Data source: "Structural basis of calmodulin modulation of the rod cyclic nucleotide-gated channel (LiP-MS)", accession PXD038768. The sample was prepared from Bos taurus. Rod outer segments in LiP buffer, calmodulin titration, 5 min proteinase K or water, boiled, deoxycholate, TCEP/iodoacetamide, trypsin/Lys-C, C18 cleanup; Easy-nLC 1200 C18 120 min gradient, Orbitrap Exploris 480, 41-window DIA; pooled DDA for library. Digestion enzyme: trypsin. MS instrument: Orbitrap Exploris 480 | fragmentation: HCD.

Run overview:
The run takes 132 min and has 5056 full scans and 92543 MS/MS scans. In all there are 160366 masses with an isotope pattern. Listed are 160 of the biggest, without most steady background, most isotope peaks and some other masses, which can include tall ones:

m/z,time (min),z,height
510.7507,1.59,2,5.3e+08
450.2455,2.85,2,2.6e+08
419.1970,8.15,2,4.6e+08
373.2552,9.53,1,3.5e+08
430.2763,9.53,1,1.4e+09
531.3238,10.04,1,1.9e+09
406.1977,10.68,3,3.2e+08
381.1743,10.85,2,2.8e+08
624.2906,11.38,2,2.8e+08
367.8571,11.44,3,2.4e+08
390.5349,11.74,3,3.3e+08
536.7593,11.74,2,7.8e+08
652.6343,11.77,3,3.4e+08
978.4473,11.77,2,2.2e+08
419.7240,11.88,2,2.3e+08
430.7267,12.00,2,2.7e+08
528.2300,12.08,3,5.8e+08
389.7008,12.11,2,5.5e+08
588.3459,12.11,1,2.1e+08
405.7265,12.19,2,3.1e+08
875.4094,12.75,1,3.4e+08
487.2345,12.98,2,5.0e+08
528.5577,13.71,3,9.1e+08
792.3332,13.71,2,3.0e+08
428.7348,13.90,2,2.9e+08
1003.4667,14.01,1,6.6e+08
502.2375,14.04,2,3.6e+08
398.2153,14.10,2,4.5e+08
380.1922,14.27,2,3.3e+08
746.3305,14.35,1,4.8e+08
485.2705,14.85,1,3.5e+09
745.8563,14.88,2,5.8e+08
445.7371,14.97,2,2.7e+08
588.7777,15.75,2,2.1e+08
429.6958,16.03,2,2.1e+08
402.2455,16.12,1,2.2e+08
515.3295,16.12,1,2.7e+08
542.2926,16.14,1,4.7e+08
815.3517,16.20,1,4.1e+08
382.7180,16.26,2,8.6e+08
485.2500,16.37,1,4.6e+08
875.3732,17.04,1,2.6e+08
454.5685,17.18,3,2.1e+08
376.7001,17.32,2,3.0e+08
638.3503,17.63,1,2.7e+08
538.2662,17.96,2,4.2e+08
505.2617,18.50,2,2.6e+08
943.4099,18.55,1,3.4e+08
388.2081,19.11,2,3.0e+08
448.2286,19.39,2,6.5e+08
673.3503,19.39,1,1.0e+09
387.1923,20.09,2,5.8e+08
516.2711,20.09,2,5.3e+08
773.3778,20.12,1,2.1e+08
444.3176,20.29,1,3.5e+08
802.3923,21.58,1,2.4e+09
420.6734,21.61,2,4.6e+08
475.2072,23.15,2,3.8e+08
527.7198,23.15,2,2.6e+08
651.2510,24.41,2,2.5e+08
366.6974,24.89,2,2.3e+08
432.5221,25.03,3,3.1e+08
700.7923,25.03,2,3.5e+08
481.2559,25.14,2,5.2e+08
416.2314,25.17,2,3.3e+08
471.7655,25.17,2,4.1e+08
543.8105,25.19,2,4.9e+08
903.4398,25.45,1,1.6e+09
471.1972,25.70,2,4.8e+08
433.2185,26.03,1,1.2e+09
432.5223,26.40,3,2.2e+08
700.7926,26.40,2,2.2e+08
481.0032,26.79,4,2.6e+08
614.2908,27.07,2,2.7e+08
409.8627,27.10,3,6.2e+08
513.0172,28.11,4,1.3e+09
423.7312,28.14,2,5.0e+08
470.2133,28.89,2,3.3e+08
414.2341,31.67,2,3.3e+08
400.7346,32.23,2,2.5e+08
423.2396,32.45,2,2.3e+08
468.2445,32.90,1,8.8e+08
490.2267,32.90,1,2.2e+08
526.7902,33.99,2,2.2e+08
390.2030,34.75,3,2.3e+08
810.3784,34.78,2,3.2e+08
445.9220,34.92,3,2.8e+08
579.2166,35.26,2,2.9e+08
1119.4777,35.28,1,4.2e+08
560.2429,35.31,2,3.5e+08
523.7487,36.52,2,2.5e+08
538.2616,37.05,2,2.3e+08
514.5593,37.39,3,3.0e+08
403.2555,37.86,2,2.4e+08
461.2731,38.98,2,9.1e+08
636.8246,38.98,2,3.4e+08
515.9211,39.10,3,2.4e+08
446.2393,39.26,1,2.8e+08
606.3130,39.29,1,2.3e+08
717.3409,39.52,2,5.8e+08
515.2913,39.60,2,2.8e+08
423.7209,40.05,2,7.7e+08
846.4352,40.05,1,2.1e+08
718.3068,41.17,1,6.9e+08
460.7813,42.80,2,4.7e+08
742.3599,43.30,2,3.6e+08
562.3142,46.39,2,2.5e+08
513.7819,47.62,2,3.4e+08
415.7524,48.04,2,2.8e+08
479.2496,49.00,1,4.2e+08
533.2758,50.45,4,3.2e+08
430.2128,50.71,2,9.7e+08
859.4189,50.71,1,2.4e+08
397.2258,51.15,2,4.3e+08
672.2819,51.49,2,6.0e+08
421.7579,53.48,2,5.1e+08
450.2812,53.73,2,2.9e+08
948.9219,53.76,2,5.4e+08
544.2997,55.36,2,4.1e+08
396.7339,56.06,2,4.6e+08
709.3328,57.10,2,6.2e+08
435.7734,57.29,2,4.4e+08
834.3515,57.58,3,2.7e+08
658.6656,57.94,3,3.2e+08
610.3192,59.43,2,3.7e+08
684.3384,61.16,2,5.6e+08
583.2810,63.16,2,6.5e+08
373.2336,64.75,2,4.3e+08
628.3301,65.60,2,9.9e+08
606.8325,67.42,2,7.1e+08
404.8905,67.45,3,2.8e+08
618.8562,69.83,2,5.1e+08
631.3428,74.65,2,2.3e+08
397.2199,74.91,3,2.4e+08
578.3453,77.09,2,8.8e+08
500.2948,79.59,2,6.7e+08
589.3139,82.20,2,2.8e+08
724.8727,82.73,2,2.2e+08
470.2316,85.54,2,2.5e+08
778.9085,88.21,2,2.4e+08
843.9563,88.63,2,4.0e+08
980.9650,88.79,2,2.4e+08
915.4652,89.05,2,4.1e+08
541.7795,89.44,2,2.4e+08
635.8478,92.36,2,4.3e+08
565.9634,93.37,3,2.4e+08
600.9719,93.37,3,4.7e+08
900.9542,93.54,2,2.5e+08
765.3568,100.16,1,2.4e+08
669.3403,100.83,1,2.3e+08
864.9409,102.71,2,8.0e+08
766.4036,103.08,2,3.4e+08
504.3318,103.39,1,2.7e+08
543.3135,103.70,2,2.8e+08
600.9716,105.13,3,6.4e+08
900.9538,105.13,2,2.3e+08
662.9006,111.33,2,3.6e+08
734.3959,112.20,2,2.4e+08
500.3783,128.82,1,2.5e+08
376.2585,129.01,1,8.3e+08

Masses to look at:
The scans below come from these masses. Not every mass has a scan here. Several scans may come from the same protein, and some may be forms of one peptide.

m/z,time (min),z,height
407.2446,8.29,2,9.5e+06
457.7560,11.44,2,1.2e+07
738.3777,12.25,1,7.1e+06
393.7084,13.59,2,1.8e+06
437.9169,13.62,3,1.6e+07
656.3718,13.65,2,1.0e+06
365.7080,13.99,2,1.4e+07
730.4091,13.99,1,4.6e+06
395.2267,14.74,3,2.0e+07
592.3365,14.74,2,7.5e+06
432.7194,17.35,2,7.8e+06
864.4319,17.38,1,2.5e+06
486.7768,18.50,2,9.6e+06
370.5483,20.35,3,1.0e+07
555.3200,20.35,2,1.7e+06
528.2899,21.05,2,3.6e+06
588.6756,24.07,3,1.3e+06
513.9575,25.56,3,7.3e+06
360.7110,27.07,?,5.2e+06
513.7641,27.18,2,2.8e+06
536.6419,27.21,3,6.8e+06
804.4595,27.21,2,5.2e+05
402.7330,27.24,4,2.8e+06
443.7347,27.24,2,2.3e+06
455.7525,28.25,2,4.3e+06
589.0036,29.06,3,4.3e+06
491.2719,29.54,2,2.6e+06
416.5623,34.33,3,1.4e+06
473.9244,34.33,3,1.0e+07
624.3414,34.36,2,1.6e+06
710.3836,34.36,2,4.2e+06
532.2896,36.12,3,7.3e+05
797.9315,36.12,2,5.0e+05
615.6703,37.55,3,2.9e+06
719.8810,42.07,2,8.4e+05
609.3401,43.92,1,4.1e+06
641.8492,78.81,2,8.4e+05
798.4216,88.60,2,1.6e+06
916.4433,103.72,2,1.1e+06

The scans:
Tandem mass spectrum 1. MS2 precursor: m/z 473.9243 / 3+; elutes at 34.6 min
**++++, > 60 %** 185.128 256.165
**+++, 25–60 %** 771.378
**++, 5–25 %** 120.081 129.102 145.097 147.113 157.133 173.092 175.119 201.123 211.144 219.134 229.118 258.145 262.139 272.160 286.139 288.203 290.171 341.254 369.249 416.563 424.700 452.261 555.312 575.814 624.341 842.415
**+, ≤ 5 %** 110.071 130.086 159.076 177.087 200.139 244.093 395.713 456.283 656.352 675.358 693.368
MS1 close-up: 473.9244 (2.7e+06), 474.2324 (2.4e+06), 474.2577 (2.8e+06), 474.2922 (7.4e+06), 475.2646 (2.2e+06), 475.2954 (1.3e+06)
Fragment ions: 147.113 y1, 262.139 y2, 555.312 y5, 575.814 y11(2+), 624.341 y12(2+), 416.563 y12(3+), 173.092 b2, 129.102 y1-H2O, 130.086 y1-NH3, 145.097 a2
Rank 1: ATPPRPSGTPPVDK, probability 0.90
Protein: Microtubule-associated protein 4 (MAP4, P36225)

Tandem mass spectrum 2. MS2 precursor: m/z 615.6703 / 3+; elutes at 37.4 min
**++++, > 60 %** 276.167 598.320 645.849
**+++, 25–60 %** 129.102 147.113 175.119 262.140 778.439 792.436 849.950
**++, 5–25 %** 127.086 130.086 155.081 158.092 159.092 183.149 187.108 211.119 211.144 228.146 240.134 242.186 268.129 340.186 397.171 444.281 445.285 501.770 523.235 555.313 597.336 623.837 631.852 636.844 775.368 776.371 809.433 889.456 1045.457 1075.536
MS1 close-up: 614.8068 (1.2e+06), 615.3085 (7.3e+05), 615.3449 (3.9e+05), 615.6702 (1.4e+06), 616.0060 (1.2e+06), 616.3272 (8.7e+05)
Compared with scan 1, this peptide measures about 425.24 Da heavier. Recurring here: scan 1's y1, y2 and y5.
Fragment ions: 147.113 y1, 262.140 y2, 555.313 y5, 809.433 y16(2+), 228.146 b2, 792.436 b8, 645.849 b13(2+), 849.950 b17(2+), 129.102 y1-H2O, 130.086 y1-NH3, 211.119 b2-NH3, 636.844 b13-H2O(2+)
Rank 1: ARPTATPPRPSGTPPVDK, probability 0.90
Protein: Microtubule-associated protein 4 (MAP4, P36225)

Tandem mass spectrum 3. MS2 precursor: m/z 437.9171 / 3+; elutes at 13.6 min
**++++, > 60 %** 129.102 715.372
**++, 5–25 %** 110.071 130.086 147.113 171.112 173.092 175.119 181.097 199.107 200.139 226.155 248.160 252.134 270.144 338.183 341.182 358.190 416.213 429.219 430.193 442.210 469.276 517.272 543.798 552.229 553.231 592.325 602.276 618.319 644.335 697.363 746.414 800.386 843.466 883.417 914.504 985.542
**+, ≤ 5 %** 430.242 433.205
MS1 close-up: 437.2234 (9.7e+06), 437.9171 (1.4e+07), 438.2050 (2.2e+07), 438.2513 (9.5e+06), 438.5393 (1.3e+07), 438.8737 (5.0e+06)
Fragment ions: 175.119 y1, 430.242 y4, 517.272 y5, 618.319 y6, 715.372 y7, 358.190 y7(2+), 843.466 y8, 914.504 y9, 985.542 y10, 543.798 y11(2+), 592.325 y12(2+), 226.155 b2, 469.276 b5, 697.363 y7-H2O, 252.134 internal-PTA-H2O, 270.144 internal-PTA, 341.182 internal-PTAA
Rank 1: KPTAAKPTSSAPR, probability 0.99
Protein: Microtubule-associated protein 4 (MAP4, P36225)

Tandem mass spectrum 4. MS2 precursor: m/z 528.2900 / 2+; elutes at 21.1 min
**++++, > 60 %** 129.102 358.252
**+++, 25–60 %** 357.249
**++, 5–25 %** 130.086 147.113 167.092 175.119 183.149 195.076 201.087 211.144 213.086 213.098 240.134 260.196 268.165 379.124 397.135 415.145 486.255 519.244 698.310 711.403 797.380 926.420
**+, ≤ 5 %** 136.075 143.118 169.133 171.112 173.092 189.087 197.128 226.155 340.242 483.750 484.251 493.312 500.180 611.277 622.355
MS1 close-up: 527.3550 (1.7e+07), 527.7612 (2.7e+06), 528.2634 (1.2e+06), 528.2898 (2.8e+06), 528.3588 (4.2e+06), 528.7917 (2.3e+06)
Fragment ions: 486.255 y5, 711.403 y7, 201.087 y2-H2O, 189.087 a2
Rank 1: DTKPKPVAEA, probability 0.60; else TSRRAAEHK, probability 0.05
The evidence is split between these peptides.
Protein: Microtubule-associated protein 4 (MAP4, P36225), if the peptide is right

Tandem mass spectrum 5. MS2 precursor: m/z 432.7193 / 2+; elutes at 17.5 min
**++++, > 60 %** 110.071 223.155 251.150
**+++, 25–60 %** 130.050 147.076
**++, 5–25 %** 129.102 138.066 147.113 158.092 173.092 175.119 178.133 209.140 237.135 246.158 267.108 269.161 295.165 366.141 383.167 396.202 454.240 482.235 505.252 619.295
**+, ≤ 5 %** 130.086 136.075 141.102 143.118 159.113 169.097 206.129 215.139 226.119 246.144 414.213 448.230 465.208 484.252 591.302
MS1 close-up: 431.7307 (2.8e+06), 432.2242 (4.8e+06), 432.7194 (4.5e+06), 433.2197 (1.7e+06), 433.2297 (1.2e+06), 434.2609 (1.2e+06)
Fragment ions: 147.076 y1, 246.144 y2, 237.135 b2, 448.230 b5, 505.252 b6, 619.295 b7, 130.050 y1-NH3, 209.140 a2, 591.302 a7, 383.167 internal-PGGGN, 482.235 internal-PGGGNV, 110.071 immonium H
Rank 1: HVPGGGNVQ, probability 0.99
Protein: a variant or close relative of Microtubule-associated protein 4 (MAP4, P36225)

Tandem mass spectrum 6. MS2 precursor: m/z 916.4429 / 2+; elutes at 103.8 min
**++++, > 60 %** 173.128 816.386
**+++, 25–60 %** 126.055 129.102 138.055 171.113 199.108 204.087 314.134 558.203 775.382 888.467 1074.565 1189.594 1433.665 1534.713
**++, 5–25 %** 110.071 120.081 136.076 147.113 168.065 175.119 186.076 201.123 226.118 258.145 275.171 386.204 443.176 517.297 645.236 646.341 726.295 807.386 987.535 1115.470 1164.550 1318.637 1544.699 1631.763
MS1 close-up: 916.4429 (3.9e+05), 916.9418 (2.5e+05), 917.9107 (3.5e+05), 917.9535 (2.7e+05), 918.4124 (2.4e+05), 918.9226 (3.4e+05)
Fragment ions: 147.113 y1, 275.171 y2, 517.297 y4, 646.341 y5, 775.382 y6, 888.467 y7, 987.535 y8, 1074.565 y9, 1189.594 y10, 1318.637 y11, 1433.665 y12, 1534.713 y13, 1631.763 y14, 816.386 y14(2+), 201.123 b2, 129.102 y1-H2O, 258.145 y2-NH3, 386.204 y3-H2O, 807.386 y14-H2O(2+), 173.128 a2, 171.113 internal-PT-CO, 199.108 internal-PT, 314.134 internal-PTD, 443.176 internal-PTDE, 558.203 internal-PTDED, 645.236 internal-PTDEDS
Rank 1: SLPTDEDSVLEELEQK, probability 0.99
Protein: Microtubule-associated protein 4 (MAP4, P36225)

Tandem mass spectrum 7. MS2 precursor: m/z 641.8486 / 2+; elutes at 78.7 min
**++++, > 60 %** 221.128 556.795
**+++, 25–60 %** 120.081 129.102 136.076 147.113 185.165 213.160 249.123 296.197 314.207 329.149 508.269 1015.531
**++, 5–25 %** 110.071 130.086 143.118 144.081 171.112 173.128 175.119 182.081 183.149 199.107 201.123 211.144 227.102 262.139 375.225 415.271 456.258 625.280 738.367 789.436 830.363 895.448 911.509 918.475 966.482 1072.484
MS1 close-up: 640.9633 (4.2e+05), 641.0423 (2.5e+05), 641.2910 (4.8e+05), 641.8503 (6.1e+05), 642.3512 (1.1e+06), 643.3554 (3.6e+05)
Fragment ions: 147.113 y1, 262.139 y2, 375.225 y3, 789.436 y7, 918.475 y8, 1015.531 y9, 508.269 y9(2+), 556.795 y10(2+), 171.112 b2, 129.102 y1-H2O, 130.086 y1-NH3, 143.118 a2, 625.280 internal-PPETEA
Rank 1: GLPPETEAILDK, probability 0.99
Protein: Microtubule-associated protein 4 (MAP4, P36225)

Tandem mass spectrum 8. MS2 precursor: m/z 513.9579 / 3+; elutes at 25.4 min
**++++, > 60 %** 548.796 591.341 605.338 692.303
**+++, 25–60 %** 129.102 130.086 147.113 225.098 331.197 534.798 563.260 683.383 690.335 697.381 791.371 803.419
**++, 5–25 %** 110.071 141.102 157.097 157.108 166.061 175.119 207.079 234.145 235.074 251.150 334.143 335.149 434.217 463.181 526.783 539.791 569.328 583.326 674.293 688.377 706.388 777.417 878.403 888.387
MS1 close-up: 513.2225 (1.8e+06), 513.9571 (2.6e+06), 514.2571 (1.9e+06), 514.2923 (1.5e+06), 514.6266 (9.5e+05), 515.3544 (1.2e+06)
Fragment ions: 147.113 y1, 234.145 y2, 331.197 y3, 548.796 b11(2+), 605.338 b12(2+), 697.381 b14(2+), 129.102 y1-H2O, 130.086 y1-NH3, 157.097 y3-H2O(2+), 683.383 y14-H2O(2+), 539.791 b11-H2O(2+), 688.377 b14-H2O(2+)
Rank 1: RPAAATSRPSTLPSK, probability 0.90
Protein: Microtubule-associated protein 4 (MAP4, P36225)
Probable co-eluting peptide: M[Oxidation]SVEEVC[Carbamidomethyl]R (2+), giving 175.119 y1, 235.074 b2, 334.143 b3, 335.149 y2, 434.217 y3, 563.260 y4, 692.303 y5, 791.371 y6, 878.403 y7

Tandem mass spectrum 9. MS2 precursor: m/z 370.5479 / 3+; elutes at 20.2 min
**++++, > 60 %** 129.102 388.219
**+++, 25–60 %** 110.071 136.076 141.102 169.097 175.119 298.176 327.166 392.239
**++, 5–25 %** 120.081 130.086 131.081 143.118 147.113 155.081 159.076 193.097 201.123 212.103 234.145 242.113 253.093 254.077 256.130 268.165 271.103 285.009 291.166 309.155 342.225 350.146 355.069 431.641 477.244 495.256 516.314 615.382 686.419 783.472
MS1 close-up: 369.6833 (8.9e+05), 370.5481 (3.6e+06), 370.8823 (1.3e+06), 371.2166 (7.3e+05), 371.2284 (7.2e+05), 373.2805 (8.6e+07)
Fragment ions: 147.113 y1, 234.145 y2, 291.166 y3, 388.219 y4, 516.314 y5, 615.382 y6, 686.419 y7, 783.472 y8, 392.239 y8(2+), 169.097 b2, 256.130 b3, 327.166 b4, 495.256 b6, 129.102 y1-H2O, 130.086 y1-NH3, 309.155 b4-H2O, 477.244 b6-H2O, 141.102 a2, 131.081 internal-AS-CO, 155.081 internal-PG, 159.076 internal-AS, 242.113 internal-PGS, 268.165 internal-PAV
Rank 1: PASAPAVKPGSK, probability 0.99
Protein: Microtubule-associated protein 4 (MAP4, P36225)

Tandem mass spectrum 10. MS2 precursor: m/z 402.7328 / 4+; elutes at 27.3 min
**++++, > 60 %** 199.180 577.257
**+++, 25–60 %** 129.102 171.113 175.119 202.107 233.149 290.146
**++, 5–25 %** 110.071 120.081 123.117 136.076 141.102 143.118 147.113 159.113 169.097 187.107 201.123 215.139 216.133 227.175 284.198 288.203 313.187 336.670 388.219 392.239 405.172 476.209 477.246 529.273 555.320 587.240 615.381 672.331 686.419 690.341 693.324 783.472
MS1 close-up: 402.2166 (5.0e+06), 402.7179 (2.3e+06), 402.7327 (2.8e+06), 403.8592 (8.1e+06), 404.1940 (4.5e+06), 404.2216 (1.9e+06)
Compared with scan 9, this peptide measures about 498.28 Da heavier. The peaks in common include scan 9's y1, y4, y6, y7, y8 and y8(2+).
Fragment ions: 147.113 y1, 388.219 y4, 615.381 y6, 686.419 y7, 783.472 y8, 392.239 y8(2+), 555.320 y12(2+), 187.107 b2, 129.102 y1-H2O, 216.133 y2-H2O, 169.097 b2-H2O, 159.113 a2
Rank 1: VSPSKPASAPAVKPGSK, probability 0.90
Protein: Microtubule-associated protein 4 (MAP4, P36225)

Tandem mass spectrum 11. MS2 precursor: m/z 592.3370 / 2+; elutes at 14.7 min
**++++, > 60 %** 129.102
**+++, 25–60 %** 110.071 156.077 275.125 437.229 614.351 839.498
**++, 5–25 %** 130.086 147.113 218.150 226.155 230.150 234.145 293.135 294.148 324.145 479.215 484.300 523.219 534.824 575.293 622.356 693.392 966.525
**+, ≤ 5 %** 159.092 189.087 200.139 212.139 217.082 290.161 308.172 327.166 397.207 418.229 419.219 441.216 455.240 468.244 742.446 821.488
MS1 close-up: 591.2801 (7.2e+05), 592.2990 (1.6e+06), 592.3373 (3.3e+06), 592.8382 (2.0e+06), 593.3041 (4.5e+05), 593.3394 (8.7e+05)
Fragment ions: 147.113 y1, 218.150 y2, 418.229 y4, 614.351 y6, 742.446 y7, 839.498 y8, 484.300 y9(2+), 534.824 y10(2+), 217.082 b2, 966.525 b9, 129.102 y1-H2O, 130.086 y1-NH3, 200.139 y2-H2O, 821.488 y8-H2O, 327.166 b3-H2O, 189.087 a2, 397.207 internal-PVAE, 468.244 internal-PVAEA, 622.356 internal-PKPVAE
Rank 1: DTKPKPVAEAK, probability 0.99
Protein: Microtubule-associated protein 4 (MAP4, P36225)

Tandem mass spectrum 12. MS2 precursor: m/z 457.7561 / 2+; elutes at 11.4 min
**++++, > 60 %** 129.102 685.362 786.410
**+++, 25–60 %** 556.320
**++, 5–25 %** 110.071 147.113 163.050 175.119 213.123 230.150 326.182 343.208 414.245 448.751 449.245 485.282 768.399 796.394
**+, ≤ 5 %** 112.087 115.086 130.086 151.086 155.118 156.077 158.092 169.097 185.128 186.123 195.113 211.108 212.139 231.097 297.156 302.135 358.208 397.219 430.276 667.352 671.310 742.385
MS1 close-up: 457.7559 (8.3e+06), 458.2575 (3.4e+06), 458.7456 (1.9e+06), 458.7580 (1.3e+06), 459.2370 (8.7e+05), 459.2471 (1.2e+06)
Fragment ions: 175.119 y1, 343.208 y3, 414.245 y4, 485.282 y5, 556.320 y6, 685.362 y7, 786.410 y8, 230.150 b2, 158.092 y1-NH3, 326.182 y3-NH3, 397.219 y4-NH3, 667.352 y7-H2O, 768.399 y8-H2O, 212.139 b2-H2O, 213.123 b2-NH3, 448.751 precursor-H2O(2+), 449.245 precursor-NH3(2+), 169.097 internal-AP, 231.097 internal-TE, 302.135 internal-TEA, 112.087 immonium R-NH3
Rank 1: KTEAAAPAR, probability 0.99
Protein: Microtubule-associated protein 4 (MAP4, P36225)

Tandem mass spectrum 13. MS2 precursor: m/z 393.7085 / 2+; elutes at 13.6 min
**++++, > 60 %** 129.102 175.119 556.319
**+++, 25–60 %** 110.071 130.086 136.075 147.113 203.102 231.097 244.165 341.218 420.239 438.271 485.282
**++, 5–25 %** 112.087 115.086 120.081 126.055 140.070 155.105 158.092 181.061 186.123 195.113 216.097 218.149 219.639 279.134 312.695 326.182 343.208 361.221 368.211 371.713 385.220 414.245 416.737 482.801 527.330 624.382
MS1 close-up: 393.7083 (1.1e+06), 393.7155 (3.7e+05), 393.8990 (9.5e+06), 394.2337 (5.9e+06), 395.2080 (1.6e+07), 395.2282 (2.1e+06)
Compared with scan 12, this peptide measures about 128.10 Da lighter. The peaks in common include scan 12's y1, y3, y4, y5 and y6.
Fragment ions: 175.119 y1, 343.208 y3, 414.245 y4, 485.282 y5, 556.319 y6, 231.097 b2, 158.092 y1-NH3, 326.182 y3-NH3, 203.102 a2, 112.087 immonium R-NH3
Rank 1: TEAAAPAR, probability 0.99
Protein: Microtubule-associated protein 4 (MAP4, P36225)

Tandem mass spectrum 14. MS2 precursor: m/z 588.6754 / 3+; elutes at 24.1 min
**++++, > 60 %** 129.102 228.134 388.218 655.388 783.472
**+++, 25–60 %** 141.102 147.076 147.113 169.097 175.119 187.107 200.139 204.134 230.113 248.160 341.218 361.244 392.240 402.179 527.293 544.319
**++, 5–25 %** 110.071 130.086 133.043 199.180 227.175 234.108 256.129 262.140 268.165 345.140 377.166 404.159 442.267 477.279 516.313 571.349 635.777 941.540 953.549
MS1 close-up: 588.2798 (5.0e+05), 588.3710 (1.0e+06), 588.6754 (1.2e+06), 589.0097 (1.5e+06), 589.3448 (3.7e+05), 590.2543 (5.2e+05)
Relative to scan 10, the neutral mass is about 156.10 Da heavier. Recurring here: that scan's y1, y4, y8 and y8(2+).
Fragment ions: 147.113 y1, 388.218 y4, 516.313 y5, 783.472 y8, 392.240 y8(2+), 941.540 y10, 527.293 b5, 655.388 b6, 129.102 y1-H2O, 130.086 y1-NH3, 230.113 internal-ASA, 256.129 internal-PAS, 268.165 internal-PAV
Rank 1: RVSPSKPASAPAVKPGSK, probability 0.90
Protein: Microtubule-associated protein 4 (MAP4, P36225)

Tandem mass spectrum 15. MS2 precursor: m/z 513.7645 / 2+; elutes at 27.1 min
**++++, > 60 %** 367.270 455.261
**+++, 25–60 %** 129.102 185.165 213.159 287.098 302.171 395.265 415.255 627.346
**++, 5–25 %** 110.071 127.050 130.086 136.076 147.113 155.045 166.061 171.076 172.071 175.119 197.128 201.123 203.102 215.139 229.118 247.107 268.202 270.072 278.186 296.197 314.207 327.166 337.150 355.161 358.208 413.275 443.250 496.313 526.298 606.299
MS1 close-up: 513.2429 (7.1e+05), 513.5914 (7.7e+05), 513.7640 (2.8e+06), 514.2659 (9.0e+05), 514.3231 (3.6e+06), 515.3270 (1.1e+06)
Fragment ions: 147.113 y1, 358.208 y3, 455.261 y4, 526.298 y5, 627.346 y6, 172.071 b2, 287.098 b3, 129.102 y1-H2O, 130.086 y1-NH3, 155.045 b2-NH3, 270.072 b3-NH3
Rank 1: GNDITAPPNK, probability 0.99
Protein: Microtubule-associated protein 4 (MAP4, P36225)

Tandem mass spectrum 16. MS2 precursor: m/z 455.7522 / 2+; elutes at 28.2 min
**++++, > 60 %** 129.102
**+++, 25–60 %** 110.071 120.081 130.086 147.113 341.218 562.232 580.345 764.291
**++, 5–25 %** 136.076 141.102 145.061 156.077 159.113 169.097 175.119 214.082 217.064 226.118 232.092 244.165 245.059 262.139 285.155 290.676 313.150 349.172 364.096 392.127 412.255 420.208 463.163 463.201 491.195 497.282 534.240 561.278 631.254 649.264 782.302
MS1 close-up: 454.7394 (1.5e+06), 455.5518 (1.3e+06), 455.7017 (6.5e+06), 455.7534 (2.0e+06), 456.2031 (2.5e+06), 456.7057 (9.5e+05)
Fragment ions: 147.113 y1, 244.165 y2, 341.218 y3, 412.255 y4, 580.345 y6, 290.676 y6(2+), 145.061 b2, 232.092 b3, 129.102 y1-H2O, 130.086 y1-NH3, 214.082 b3-H2O, 313.150 b4-H2O
Rank 1: SGSVPAAPPK, probability 0.99
Protein: Microtubule-associated protein 4 (MAP4, P36225)

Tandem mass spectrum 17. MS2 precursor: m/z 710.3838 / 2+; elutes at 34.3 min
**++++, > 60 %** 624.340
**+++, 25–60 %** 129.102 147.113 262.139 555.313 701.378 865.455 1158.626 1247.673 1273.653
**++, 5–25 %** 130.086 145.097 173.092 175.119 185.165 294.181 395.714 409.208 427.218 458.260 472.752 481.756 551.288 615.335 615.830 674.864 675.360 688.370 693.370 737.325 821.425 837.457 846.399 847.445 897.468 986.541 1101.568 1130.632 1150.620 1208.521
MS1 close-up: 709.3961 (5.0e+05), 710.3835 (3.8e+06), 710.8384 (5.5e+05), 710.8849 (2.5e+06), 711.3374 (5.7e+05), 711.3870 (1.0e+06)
The same neutral mass as scan 1, at another charge and at about the same time. Recurring here: scan 1's b2, y1, y2, y5 and y12(2+).
Fragment ions: 147.113 y1, 262.139 y2, 458.260 y4, 555.313 y5, 897.468 y9, 1150.620 y11, 1247.673 y12, 624.340 y12(2+), 674.864 y13(2+), 173.092 b2, 865.455 b9, 481.756 b10(2+), 1158.626 b12, 1273.653 b13, 129.102 y1-H2O, 130.086 y1-NH3, 615.335 y12-H2O(2+), 615.830 y12-NH3(2+), 847.445 b9-H2O, 472.752 b10-H2O(2+), 145.097 a2, 837.457 a9, 1130.632 a12, 701.378 precursor-H2O(2+), 294.181 internal-PPV, 409.208 internal-PPVD, 675.360 y13(2+) M+1
Rank 1: ATPPRPSGTPPVDK, probability 0.99
Protein: Microtubule-associated protein 4 (MAP4, P36225)

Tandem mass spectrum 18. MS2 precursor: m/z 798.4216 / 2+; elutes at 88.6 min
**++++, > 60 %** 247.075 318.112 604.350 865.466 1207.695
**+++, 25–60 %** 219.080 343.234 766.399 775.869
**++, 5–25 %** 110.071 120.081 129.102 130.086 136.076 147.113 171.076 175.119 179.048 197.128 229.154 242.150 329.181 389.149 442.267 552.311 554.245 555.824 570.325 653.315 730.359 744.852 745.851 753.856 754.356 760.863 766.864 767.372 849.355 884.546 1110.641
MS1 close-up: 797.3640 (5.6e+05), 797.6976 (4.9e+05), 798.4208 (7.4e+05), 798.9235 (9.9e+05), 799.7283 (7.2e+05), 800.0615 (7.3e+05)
Fragment ions: 147.113 y1, 343.234 y3, 884.546 y8, 1110.641 y10, 555.824 y10(2+), 1207.695 y11, 604.350 y11(2+), 247.075 b2, 318.112 b3, 389.149 b4, 129.102 y1-H2O, 130.086 y1-NH3, 229.154 y2-NH3, 219.080 a2, 197.128 internal-VP, 554.245 internal-PPETE, 653.315 internal-PPETEV
Rank 1: DMAAPPETEVIVPVK, probability 0.99
Protein: Microtubule-associated protein 4 (MAP4, P36225)

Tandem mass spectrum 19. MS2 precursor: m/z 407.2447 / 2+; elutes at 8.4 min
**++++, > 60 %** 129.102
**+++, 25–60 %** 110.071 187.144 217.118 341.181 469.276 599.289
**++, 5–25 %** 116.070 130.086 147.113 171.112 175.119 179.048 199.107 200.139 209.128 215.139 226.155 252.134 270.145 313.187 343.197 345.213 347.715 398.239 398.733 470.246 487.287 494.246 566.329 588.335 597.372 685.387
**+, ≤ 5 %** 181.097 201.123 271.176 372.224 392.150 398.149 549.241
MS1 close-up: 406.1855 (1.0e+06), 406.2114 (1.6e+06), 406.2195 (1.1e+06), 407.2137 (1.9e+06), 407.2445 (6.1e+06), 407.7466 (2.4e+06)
Relative to scan 3, this peptide measures about 498.25 Da lighter. Shared peaks include that scan's b2 and b5. Moved by the same mass, divided by the ion's charge: scan 3's y7 to 217.118 (y2 here), y8 to 345.213 (y3 here), y10 to 487.287 (y5 here), y12(2+) to 343.197 (y7(2+) here).
Fragment ions: 217.118 y2, 345.213 y3, 487.287 y5, 588.335 y6, 685.387 y7, 343.197 y7(2+), 226.155 b2, 398.239 b4, 469.276 b5, 597.372 b6, 347.715 b7(2+), 199.107 y2-H2O, 209.128 b2-NH3, 398.733 precursor-NH3(2+), 252.134 internal-PTA-H2O, 270.145 internal-PTA, 271.176 internal-AAK, 341.181 internal-PTAA, 372.224 internal-TAAK, 566.329 internal-PTAAKP
Rank 1: KPTAAKPT, probability 0.99
Protein: Microtubule-associated protein 4 (MAP4, P36225)

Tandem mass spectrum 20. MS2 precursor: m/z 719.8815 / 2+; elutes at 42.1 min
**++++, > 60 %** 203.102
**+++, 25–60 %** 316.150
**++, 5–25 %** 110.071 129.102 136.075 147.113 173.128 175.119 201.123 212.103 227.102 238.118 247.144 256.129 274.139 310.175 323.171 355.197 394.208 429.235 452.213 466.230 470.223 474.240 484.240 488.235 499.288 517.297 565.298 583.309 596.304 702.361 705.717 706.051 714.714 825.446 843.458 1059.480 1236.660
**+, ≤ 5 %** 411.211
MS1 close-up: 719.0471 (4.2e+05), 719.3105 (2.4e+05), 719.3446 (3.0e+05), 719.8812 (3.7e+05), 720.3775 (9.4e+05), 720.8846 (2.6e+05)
Fragment ions: 203.102 y2, 274.139 y3, 596.304 y7, 517.297 b5, 843.458 b9, 583.309 b13(2+), 1236.660 b14, 256.129 y3-H2O, 499.288 b5-H2O, 825.446 b9-H2O, 173.128 internal-TV-CO, 201.123 internal-TV, 323.171 internal-PPAG, 355.197 internal-TVPG, 394.208 internal-PPAGA
Rank 1: KSTTVPGTAPPAGAPS, probability 0.90
Protein: Microtubule-associated protein 4 (MAP4, P36225)

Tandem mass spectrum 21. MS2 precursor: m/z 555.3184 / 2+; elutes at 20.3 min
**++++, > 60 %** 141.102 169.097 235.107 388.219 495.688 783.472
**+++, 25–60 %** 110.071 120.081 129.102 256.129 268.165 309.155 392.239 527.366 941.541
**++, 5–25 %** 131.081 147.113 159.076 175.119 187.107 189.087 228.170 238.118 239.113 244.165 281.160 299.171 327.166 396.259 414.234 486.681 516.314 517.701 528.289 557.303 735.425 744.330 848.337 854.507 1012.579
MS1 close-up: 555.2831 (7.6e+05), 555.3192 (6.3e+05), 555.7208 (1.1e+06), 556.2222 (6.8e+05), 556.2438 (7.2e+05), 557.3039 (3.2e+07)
The same neutral mass as scan 9, at another charge and at about the same time. Shared peaks include that scan's b2, b3, b4, y1, y4, y5, y8 and y8(2+).
Fragment ions: 147.113 y1, 388.219 y4, 516.314 y5, 783.472 y8, 392.239 y8(2+), 854.507 y9, 941.541 y10, 1012.579 y11, 169.097 b2, 256.129 b3, 327.166 b4, 129.102 y1-H2O, 238.118 b3-H2O, 309.155 b4-H2O, 141.102 a2, 299.171 a4, 131.081 internal-AS-CO, 159.076 internal-AS, 228.170 internal-VK, 268.165 internal-PAV, 396.259 internal-PAVK
Rank 1: PASAPAVKPGSK, probability 0.99
Protein: Microtubule-associated protein 4 (MAP4, P36225)

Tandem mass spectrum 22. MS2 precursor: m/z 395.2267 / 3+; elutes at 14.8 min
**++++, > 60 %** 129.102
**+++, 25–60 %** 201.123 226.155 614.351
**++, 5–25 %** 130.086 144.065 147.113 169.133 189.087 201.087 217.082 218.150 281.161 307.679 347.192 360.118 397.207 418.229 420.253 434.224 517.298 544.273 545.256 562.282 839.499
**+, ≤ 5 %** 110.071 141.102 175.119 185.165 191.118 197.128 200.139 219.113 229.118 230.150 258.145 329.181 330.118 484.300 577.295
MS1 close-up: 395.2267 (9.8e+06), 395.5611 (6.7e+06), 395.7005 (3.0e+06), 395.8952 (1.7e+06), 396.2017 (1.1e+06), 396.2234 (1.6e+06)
The same neutral mass as scan 11, at another charge and at about the same time. The peaks in common include scan 11's b2, y1, y2, y4, y6, y8 and y9(2+).
Fragment ions: 147.113 y1, 218.150 y2, 347.192 y3, 418.229 y4, 517.298 y5, 614.351 y6, 307.679 y6(2+), 839.499 y8, 420.253 y8(2+), 484.300 y9(2+), 217.082 b2, 129.102 y1-H2O, 130.086 y1-NH3, 200.139 y2-H2O, 201.123 y2-NH3, 329.181 y3-H2O, 189.087 a2, 169.133 internal-PV-CO, 197.128 internal-PV, 201.087 internal-AE, 226.155 internal-KP, 230.150 internal-TK, 397.207 internal-PVAE
Rank 1: DTKPKPVAEAK, probability 0.99
Protein: Microtubule-associated protein 4 (MAP4, P36225)

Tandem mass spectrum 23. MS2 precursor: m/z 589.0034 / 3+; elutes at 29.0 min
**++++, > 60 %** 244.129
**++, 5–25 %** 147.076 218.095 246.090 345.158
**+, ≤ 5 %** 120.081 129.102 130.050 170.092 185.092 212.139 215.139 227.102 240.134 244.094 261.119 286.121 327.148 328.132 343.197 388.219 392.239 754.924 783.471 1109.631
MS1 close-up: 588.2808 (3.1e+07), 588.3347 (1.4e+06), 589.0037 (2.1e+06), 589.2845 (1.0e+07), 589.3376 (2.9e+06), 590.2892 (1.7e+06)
Fragment ions: 388.219 y4, 783.471 y8, 392.239 y8(2+), 1109.631 y12, 754.924 y16(2+), 129.102 y1-H2O, 120.081 b2-NH3(2+)
Rank 1: RVSPSKPASAPAVKPGSK isolated at M+1, probability 0.60
Protein: Microtubule-associated protein 4 (MAP4, P36225), if the peptide is right

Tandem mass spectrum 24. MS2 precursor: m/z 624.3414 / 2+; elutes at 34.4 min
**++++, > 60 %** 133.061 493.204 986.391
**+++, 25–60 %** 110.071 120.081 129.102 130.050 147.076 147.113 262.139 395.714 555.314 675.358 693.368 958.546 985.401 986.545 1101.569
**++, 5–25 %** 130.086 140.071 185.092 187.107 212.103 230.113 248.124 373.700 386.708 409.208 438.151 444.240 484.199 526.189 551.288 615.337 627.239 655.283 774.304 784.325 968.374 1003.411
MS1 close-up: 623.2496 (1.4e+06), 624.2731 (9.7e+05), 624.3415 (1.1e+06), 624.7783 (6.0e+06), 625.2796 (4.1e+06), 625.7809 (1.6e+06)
Against scan 1, the neutral mass is about 172.08 Da lighter. The two peak together, so the shorter may have broken off the longer in the ion source. Shared peaks include that scan's y1, y2 and y5.
Fragment ions: 147.113 y1, 262.139 y2, 555.314 y5, 693.368 b7, 395.714 b8(2+), 444.240 b9(2+), 986.545 b10, 1101.569 b11, 551.288 b11(2+), 129.102 y1-H2O, 130.086 y1-NH3, 675.358 b7-H2O, 386.708 b8-H2O(2+), 958.546 a10, 615.337 precursor-H2O(2+), 409.208 internal-PPVD
Rank 1: PPRPSGTPPVDK, probability 0.90
Protein: Microtubule-associated protein 4 (MAP4, P36225)

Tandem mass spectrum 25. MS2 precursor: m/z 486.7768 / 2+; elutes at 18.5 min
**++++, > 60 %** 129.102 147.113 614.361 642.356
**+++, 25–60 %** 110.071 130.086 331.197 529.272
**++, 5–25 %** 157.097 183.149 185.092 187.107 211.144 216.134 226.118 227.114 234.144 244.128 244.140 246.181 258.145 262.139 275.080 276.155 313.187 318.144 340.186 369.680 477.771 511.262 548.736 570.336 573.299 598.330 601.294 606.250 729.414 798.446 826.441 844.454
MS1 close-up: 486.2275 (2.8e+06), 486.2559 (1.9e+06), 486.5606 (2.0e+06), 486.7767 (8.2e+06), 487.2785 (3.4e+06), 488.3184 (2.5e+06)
Against scan 8, the neutral mass is about 567.31 Da lighter. The peaks in common include that scan's y1, y2 and y3.
Fragment ions: 147.113 y1, 234.144 y2, 331.197 y3, 729.414 y7, 244.140 b2, 529.272 b5, 642.356 b6, 826.441 b8, 129.102 y1-H2O, 130.086 y1-NH3, 216.134 y2-H2O, 313.187 y3-H2O, 227.114 b2-NH3, 511.262 b5-H2O, 614.361 a6, 798.446 a8, 477.771 precursor-H2O(2+), 157.097 internal-PS-CO, 183.149 internal-LP-CO, 185.092 internal-PS, 211.144 internal-LP
Rank 1: SRPSTLPSK, probability 0.99
Protein: Microtubule-associated protein 4 (MAP4, P36225)

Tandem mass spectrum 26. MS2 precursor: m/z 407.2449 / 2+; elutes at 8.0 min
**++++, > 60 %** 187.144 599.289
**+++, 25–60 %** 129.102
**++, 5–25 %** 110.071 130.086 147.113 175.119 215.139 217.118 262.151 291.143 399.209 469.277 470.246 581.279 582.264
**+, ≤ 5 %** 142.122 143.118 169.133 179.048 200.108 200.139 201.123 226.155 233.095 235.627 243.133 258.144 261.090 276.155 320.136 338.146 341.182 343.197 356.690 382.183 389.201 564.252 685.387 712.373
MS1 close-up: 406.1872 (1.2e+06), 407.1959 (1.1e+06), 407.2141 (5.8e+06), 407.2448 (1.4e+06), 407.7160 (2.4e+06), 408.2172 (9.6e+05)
The same precursor as scan 19 and at about the same time. The peaks in common include scan 19's b2, b5, y2, y7 and y7(2+).
Fragment ions: 217.118 y2, 685.387 y7, 343.197 y7(2+), 226.155 b2, 469.277 b5
Rank 1: KPTAAKPT, probability 0.50
Protein: Microtubule-associated protein 4 (MAP4, P36225), if the peptide is right

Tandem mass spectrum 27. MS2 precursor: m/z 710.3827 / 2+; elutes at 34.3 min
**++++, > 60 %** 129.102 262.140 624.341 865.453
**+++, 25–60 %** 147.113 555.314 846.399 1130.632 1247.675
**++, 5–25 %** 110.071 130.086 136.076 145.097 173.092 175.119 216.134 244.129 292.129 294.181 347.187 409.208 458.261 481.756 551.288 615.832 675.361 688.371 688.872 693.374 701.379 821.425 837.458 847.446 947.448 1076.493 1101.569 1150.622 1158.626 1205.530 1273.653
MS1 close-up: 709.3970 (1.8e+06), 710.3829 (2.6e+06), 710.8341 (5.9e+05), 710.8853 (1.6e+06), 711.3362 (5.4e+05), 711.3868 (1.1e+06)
Same neutral mass as scan 1, at another charge and at about the same time. Shared peaks include that scan's b2, y1, y2, y5 and y12(2+).
Fragment ions: 147.113 y1, 262.140 y2, 458.261 y4, 555.314 y5, 1150.622 y11, 1247.675 y12, 624.341 y12(2+), 173.092 b2, 865.453 b9, 481.756 b10(2+), 1158.626 b12, 1273.653 b13, 129.102 y1-H2O, 130.086 y1-NH3, 244.129 y2-H2O, 615.832 y12-NH3(2+), 847.446 b9-H2O, 145.097 a2, 837.458 a9, 1130.632 a12, 701.379 precursor-H2O(2+), 294.181 internal-PPV, 409.208 internal-PPVD
Rank 1: ATPPRPSGTPPVDK, probability 0.90
Protein: Microtubule-associated protein 4 (MAP4, P36225)

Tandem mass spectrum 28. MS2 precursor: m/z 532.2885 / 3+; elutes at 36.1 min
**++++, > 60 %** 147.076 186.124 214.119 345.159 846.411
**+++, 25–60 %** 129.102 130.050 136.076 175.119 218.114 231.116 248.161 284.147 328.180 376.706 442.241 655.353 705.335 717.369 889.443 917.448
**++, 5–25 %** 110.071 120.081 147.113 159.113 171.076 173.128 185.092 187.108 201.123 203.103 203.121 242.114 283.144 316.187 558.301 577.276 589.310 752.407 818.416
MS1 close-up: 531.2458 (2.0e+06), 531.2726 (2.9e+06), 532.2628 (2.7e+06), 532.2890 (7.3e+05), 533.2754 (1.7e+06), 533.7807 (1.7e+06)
Fragment ions: 175.119 y1, 558.301 y6, 655.353 y7, 328.180 y7(2+), 752.407 y8, 376.706 y8(2+)
Rank 1: KSTTVPGTAPPAGAPSR, probability 0.90
Protein: Microtubule-associated protein 4 (MAP4, P36225)

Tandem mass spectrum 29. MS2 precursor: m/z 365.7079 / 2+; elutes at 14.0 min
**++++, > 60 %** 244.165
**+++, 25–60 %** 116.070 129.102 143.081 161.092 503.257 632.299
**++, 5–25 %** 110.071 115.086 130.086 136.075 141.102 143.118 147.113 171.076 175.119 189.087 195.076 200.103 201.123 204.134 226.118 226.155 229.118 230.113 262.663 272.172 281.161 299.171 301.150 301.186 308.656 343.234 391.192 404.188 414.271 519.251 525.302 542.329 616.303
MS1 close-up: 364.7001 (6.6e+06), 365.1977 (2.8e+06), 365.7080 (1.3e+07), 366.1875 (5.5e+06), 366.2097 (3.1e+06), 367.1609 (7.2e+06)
Fragment ions: 147.113 y1, 244.165 y2, 343.234 y3, 414.271 y4, 542.329 y5, 189.087 b2, 129.102 y1-H2O, 130.086 y1-NH3, 226.155 y2-H2O, 525.302 y5-NH3, 171.076 b2-H2O, 161.092 a2, 299.171 internal-QAV, 301.150 internal-TQA
Rank 1: STQAVPK, probability 0.99
Protein: Microtubule-associated protein 4 (MAP4, P36225)

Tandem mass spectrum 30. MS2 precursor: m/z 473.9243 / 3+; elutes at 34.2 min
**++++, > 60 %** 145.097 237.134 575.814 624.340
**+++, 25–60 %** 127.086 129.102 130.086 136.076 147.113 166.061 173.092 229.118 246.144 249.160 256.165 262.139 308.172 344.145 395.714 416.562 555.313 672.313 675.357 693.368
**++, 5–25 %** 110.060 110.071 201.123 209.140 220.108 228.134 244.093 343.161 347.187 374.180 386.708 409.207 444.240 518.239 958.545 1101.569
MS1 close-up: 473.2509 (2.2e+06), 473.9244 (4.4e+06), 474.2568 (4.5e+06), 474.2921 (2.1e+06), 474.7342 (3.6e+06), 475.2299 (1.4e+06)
Same precursor as scan 1 and at about the same time. Recurring here: that scan's b2, y1, y2, y5, y11(2+), y12(2+) and y12(3+).
Fragment ions: 147.113 y1, 262.139 y2, 555.313 y5, 575.814 y11(2+), 624.340 y12(2+), 416.562 y12(3+), 173.092 b2, 129.102 y1-H2O, 130.086 y1-NH3, 145.097 a2, 343.161 internal-PSGT, 409.207 internal-PPVD
Rank 1: ATPPRPSGTPPVDK, probability 0.90
Protein: Microtubule-associated protein 4 (MAP4, P36225)

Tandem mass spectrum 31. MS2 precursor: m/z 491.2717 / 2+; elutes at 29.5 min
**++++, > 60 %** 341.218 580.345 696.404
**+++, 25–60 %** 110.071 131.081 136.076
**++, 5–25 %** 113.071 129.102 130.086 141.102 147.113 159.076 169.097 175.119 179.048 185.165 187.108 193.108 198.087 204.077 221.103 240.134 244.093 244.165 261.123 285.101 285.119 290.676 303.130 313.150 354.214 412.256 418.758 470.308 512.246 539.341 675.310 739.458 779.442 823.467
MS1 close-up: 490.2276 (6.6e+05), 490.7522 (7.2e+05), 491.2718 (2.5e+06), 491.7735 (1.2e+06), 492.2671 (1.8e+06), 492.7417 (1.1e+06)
Compared with scan 16, this peptide measures about 71.04 Da heavier. Shared peaks include that scan's y1, y2, y3, y4, y6 and y6(2+). Moved by the same mass: that scan's b3 to 303.130 (b4 here).
Fragment ions: 147.113 y1, 244.165 y2, 341.218 y3, 412.256 y4, 580.345 y6, 290.676 y6(2+), 823.467 y9, 159.076 b2, 303.130 b4, 129.102 y1-H2O, 130.086 y1-NH3, 198.087 b3-H2O, 285.119 b4-H2O, 131.081 a2, 141.102 internal-PA-CO, 169.097 internal-PA, 187.108 internal-SV, 240.134 internal-PAA
Rank 1: ASGSVPAAPPK, probability 0.99
Protein: Microtubule-associated protein 4 (MAP4, P36225)

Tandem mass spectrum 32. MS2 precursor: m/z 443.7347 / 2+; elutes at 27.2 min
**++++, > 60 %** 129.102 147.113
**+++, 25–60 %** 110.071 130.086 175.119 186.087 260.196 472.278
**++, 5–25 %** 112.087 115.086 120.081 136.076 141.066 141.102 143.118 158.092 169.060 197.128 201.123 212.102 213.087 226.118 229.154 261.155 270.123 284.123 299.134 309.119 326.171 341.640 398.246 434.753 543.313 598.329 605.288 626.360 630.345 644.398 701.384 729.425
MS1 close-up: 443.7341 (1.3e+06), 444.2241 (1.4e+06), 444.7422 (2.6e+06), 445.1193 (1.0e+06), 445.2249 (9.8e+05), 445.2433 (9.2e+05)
Fragment ions: 147.113 y1, 260.196 y2, 472.278 y4, 543.313 y5, 630.345 y6, 701.384 y7, 186.087 b2, 129.102 y1-H2O, 130.086 y1-NH3, 169.060 b2-NH3, 158.092 a2, 213.087 internal-PD, 284.123 internal-APD, 326.171 internal-PDL
Rank 1: ANASAPDLK, probability 0.99
Protein: Microtubule-associated protein 4 (MAP4, P36225)

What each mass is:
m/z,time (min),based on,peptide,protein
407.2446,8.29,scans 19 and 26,KPTAAKPT,MAP4
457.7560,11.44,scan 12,KTEAAAPAR,MAP4
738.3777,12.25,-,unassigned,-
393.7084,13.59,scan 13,TEAAAPAR,MAP4
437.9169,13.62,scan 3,KPTAAKPTSSAPR,MAP4
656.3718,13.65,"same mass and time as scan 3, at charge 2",KPTAAKPTSSAPR,MAP4
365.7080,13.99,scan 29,STQAVPK,MAP4
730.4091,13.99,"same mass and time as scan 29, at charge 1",STQAVPK,MAP4
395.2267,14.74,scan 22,DTKPKPVAEAK,MAP4
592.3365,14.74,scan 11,DTKPKPVAEAK,MAP4
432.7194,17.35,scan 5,HVPGGGNVQ,a variant or close relative of MAP4
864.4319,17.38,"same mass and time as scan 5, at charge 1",HVPGGGNVQ,a variant or close relative of MAP4
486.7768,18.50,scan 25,SRPSTLPSK,MAP4
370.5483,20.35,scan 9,PASAPAVKPGSK,MAP4
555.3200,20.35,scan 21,PASAPAVKPGSK,MAP4
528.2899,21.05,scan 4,DTKPKPVAEA (uncertain),"MAP4, if the peptide is right"
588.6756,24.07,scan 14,RVSPSKPASAPAVKPGSK,MAP4
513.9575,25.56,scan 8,RPAAATSRPSTLPSK,MAP4
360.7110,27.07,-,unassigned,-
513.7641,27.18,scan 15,GNDITAPPNK,MAP4
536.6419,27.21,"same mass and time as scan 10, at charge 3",VSPSKPASAPAVKPGSK,MAP4
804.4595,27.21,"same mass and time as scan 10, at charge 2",VSPSKPASAPAVKPGSK,MAP4
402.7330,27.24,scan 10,VSPSKPASAPAVKPGSK,MAP4
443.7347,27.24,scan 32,ANASAPDLK,MAP4
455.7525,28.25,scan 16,SGSVPAAPPK,MAP4
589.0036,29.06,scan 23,RVSPSKPASAPAVKPGSK isolated at M+1 (uncertain),"MAP4, if the peptide is right"
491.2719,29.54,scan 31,ASGSVPAAPPK,MAP4
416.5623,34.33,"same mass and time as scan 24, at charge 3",PPRPSGTPPVDK,MAP4
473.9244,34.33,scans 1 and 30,ATPPRPSGTPPVDK,MAP4
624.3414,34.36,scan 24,PPRPSGTPPVDK,MAP4
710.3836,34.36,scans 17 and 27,ATPPRPSGTPPVDK,MAP4
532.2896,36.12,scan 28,KSTTVPGTAPPAGAPSR,MAP4
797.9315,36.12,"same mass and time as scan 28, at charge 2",KSTTVPGTAPPAGAPSR,MAP4
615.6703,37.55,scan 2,ARPTATPPRPSGTPPVDK,MAP4
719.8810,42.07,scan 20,KSTTVPGTAPPAGAPS,MAP4
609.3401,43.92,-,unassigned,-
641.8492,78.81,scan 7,GLPPETEAILDK,MAP4
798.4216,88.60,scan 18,DMAAPPETEVIVPVK,MAP4
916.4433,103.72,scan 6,SLPTDEDSVLEELEQK,MAP4

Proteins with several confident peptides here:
- Scans 1, 2, 3, 5, 6, 7, 8, 9, 10, 11, 12, 13, 14, 15, 16, 17, 18, 19, 20, 21, 22, 24, 25, 27, 28, 29, 30, 31 and 32: 24 peptides of Microtubule-associated protein 4 (MAP4, P36225) or of its close relatives. Scans 4, 23 and 26 may belong here too.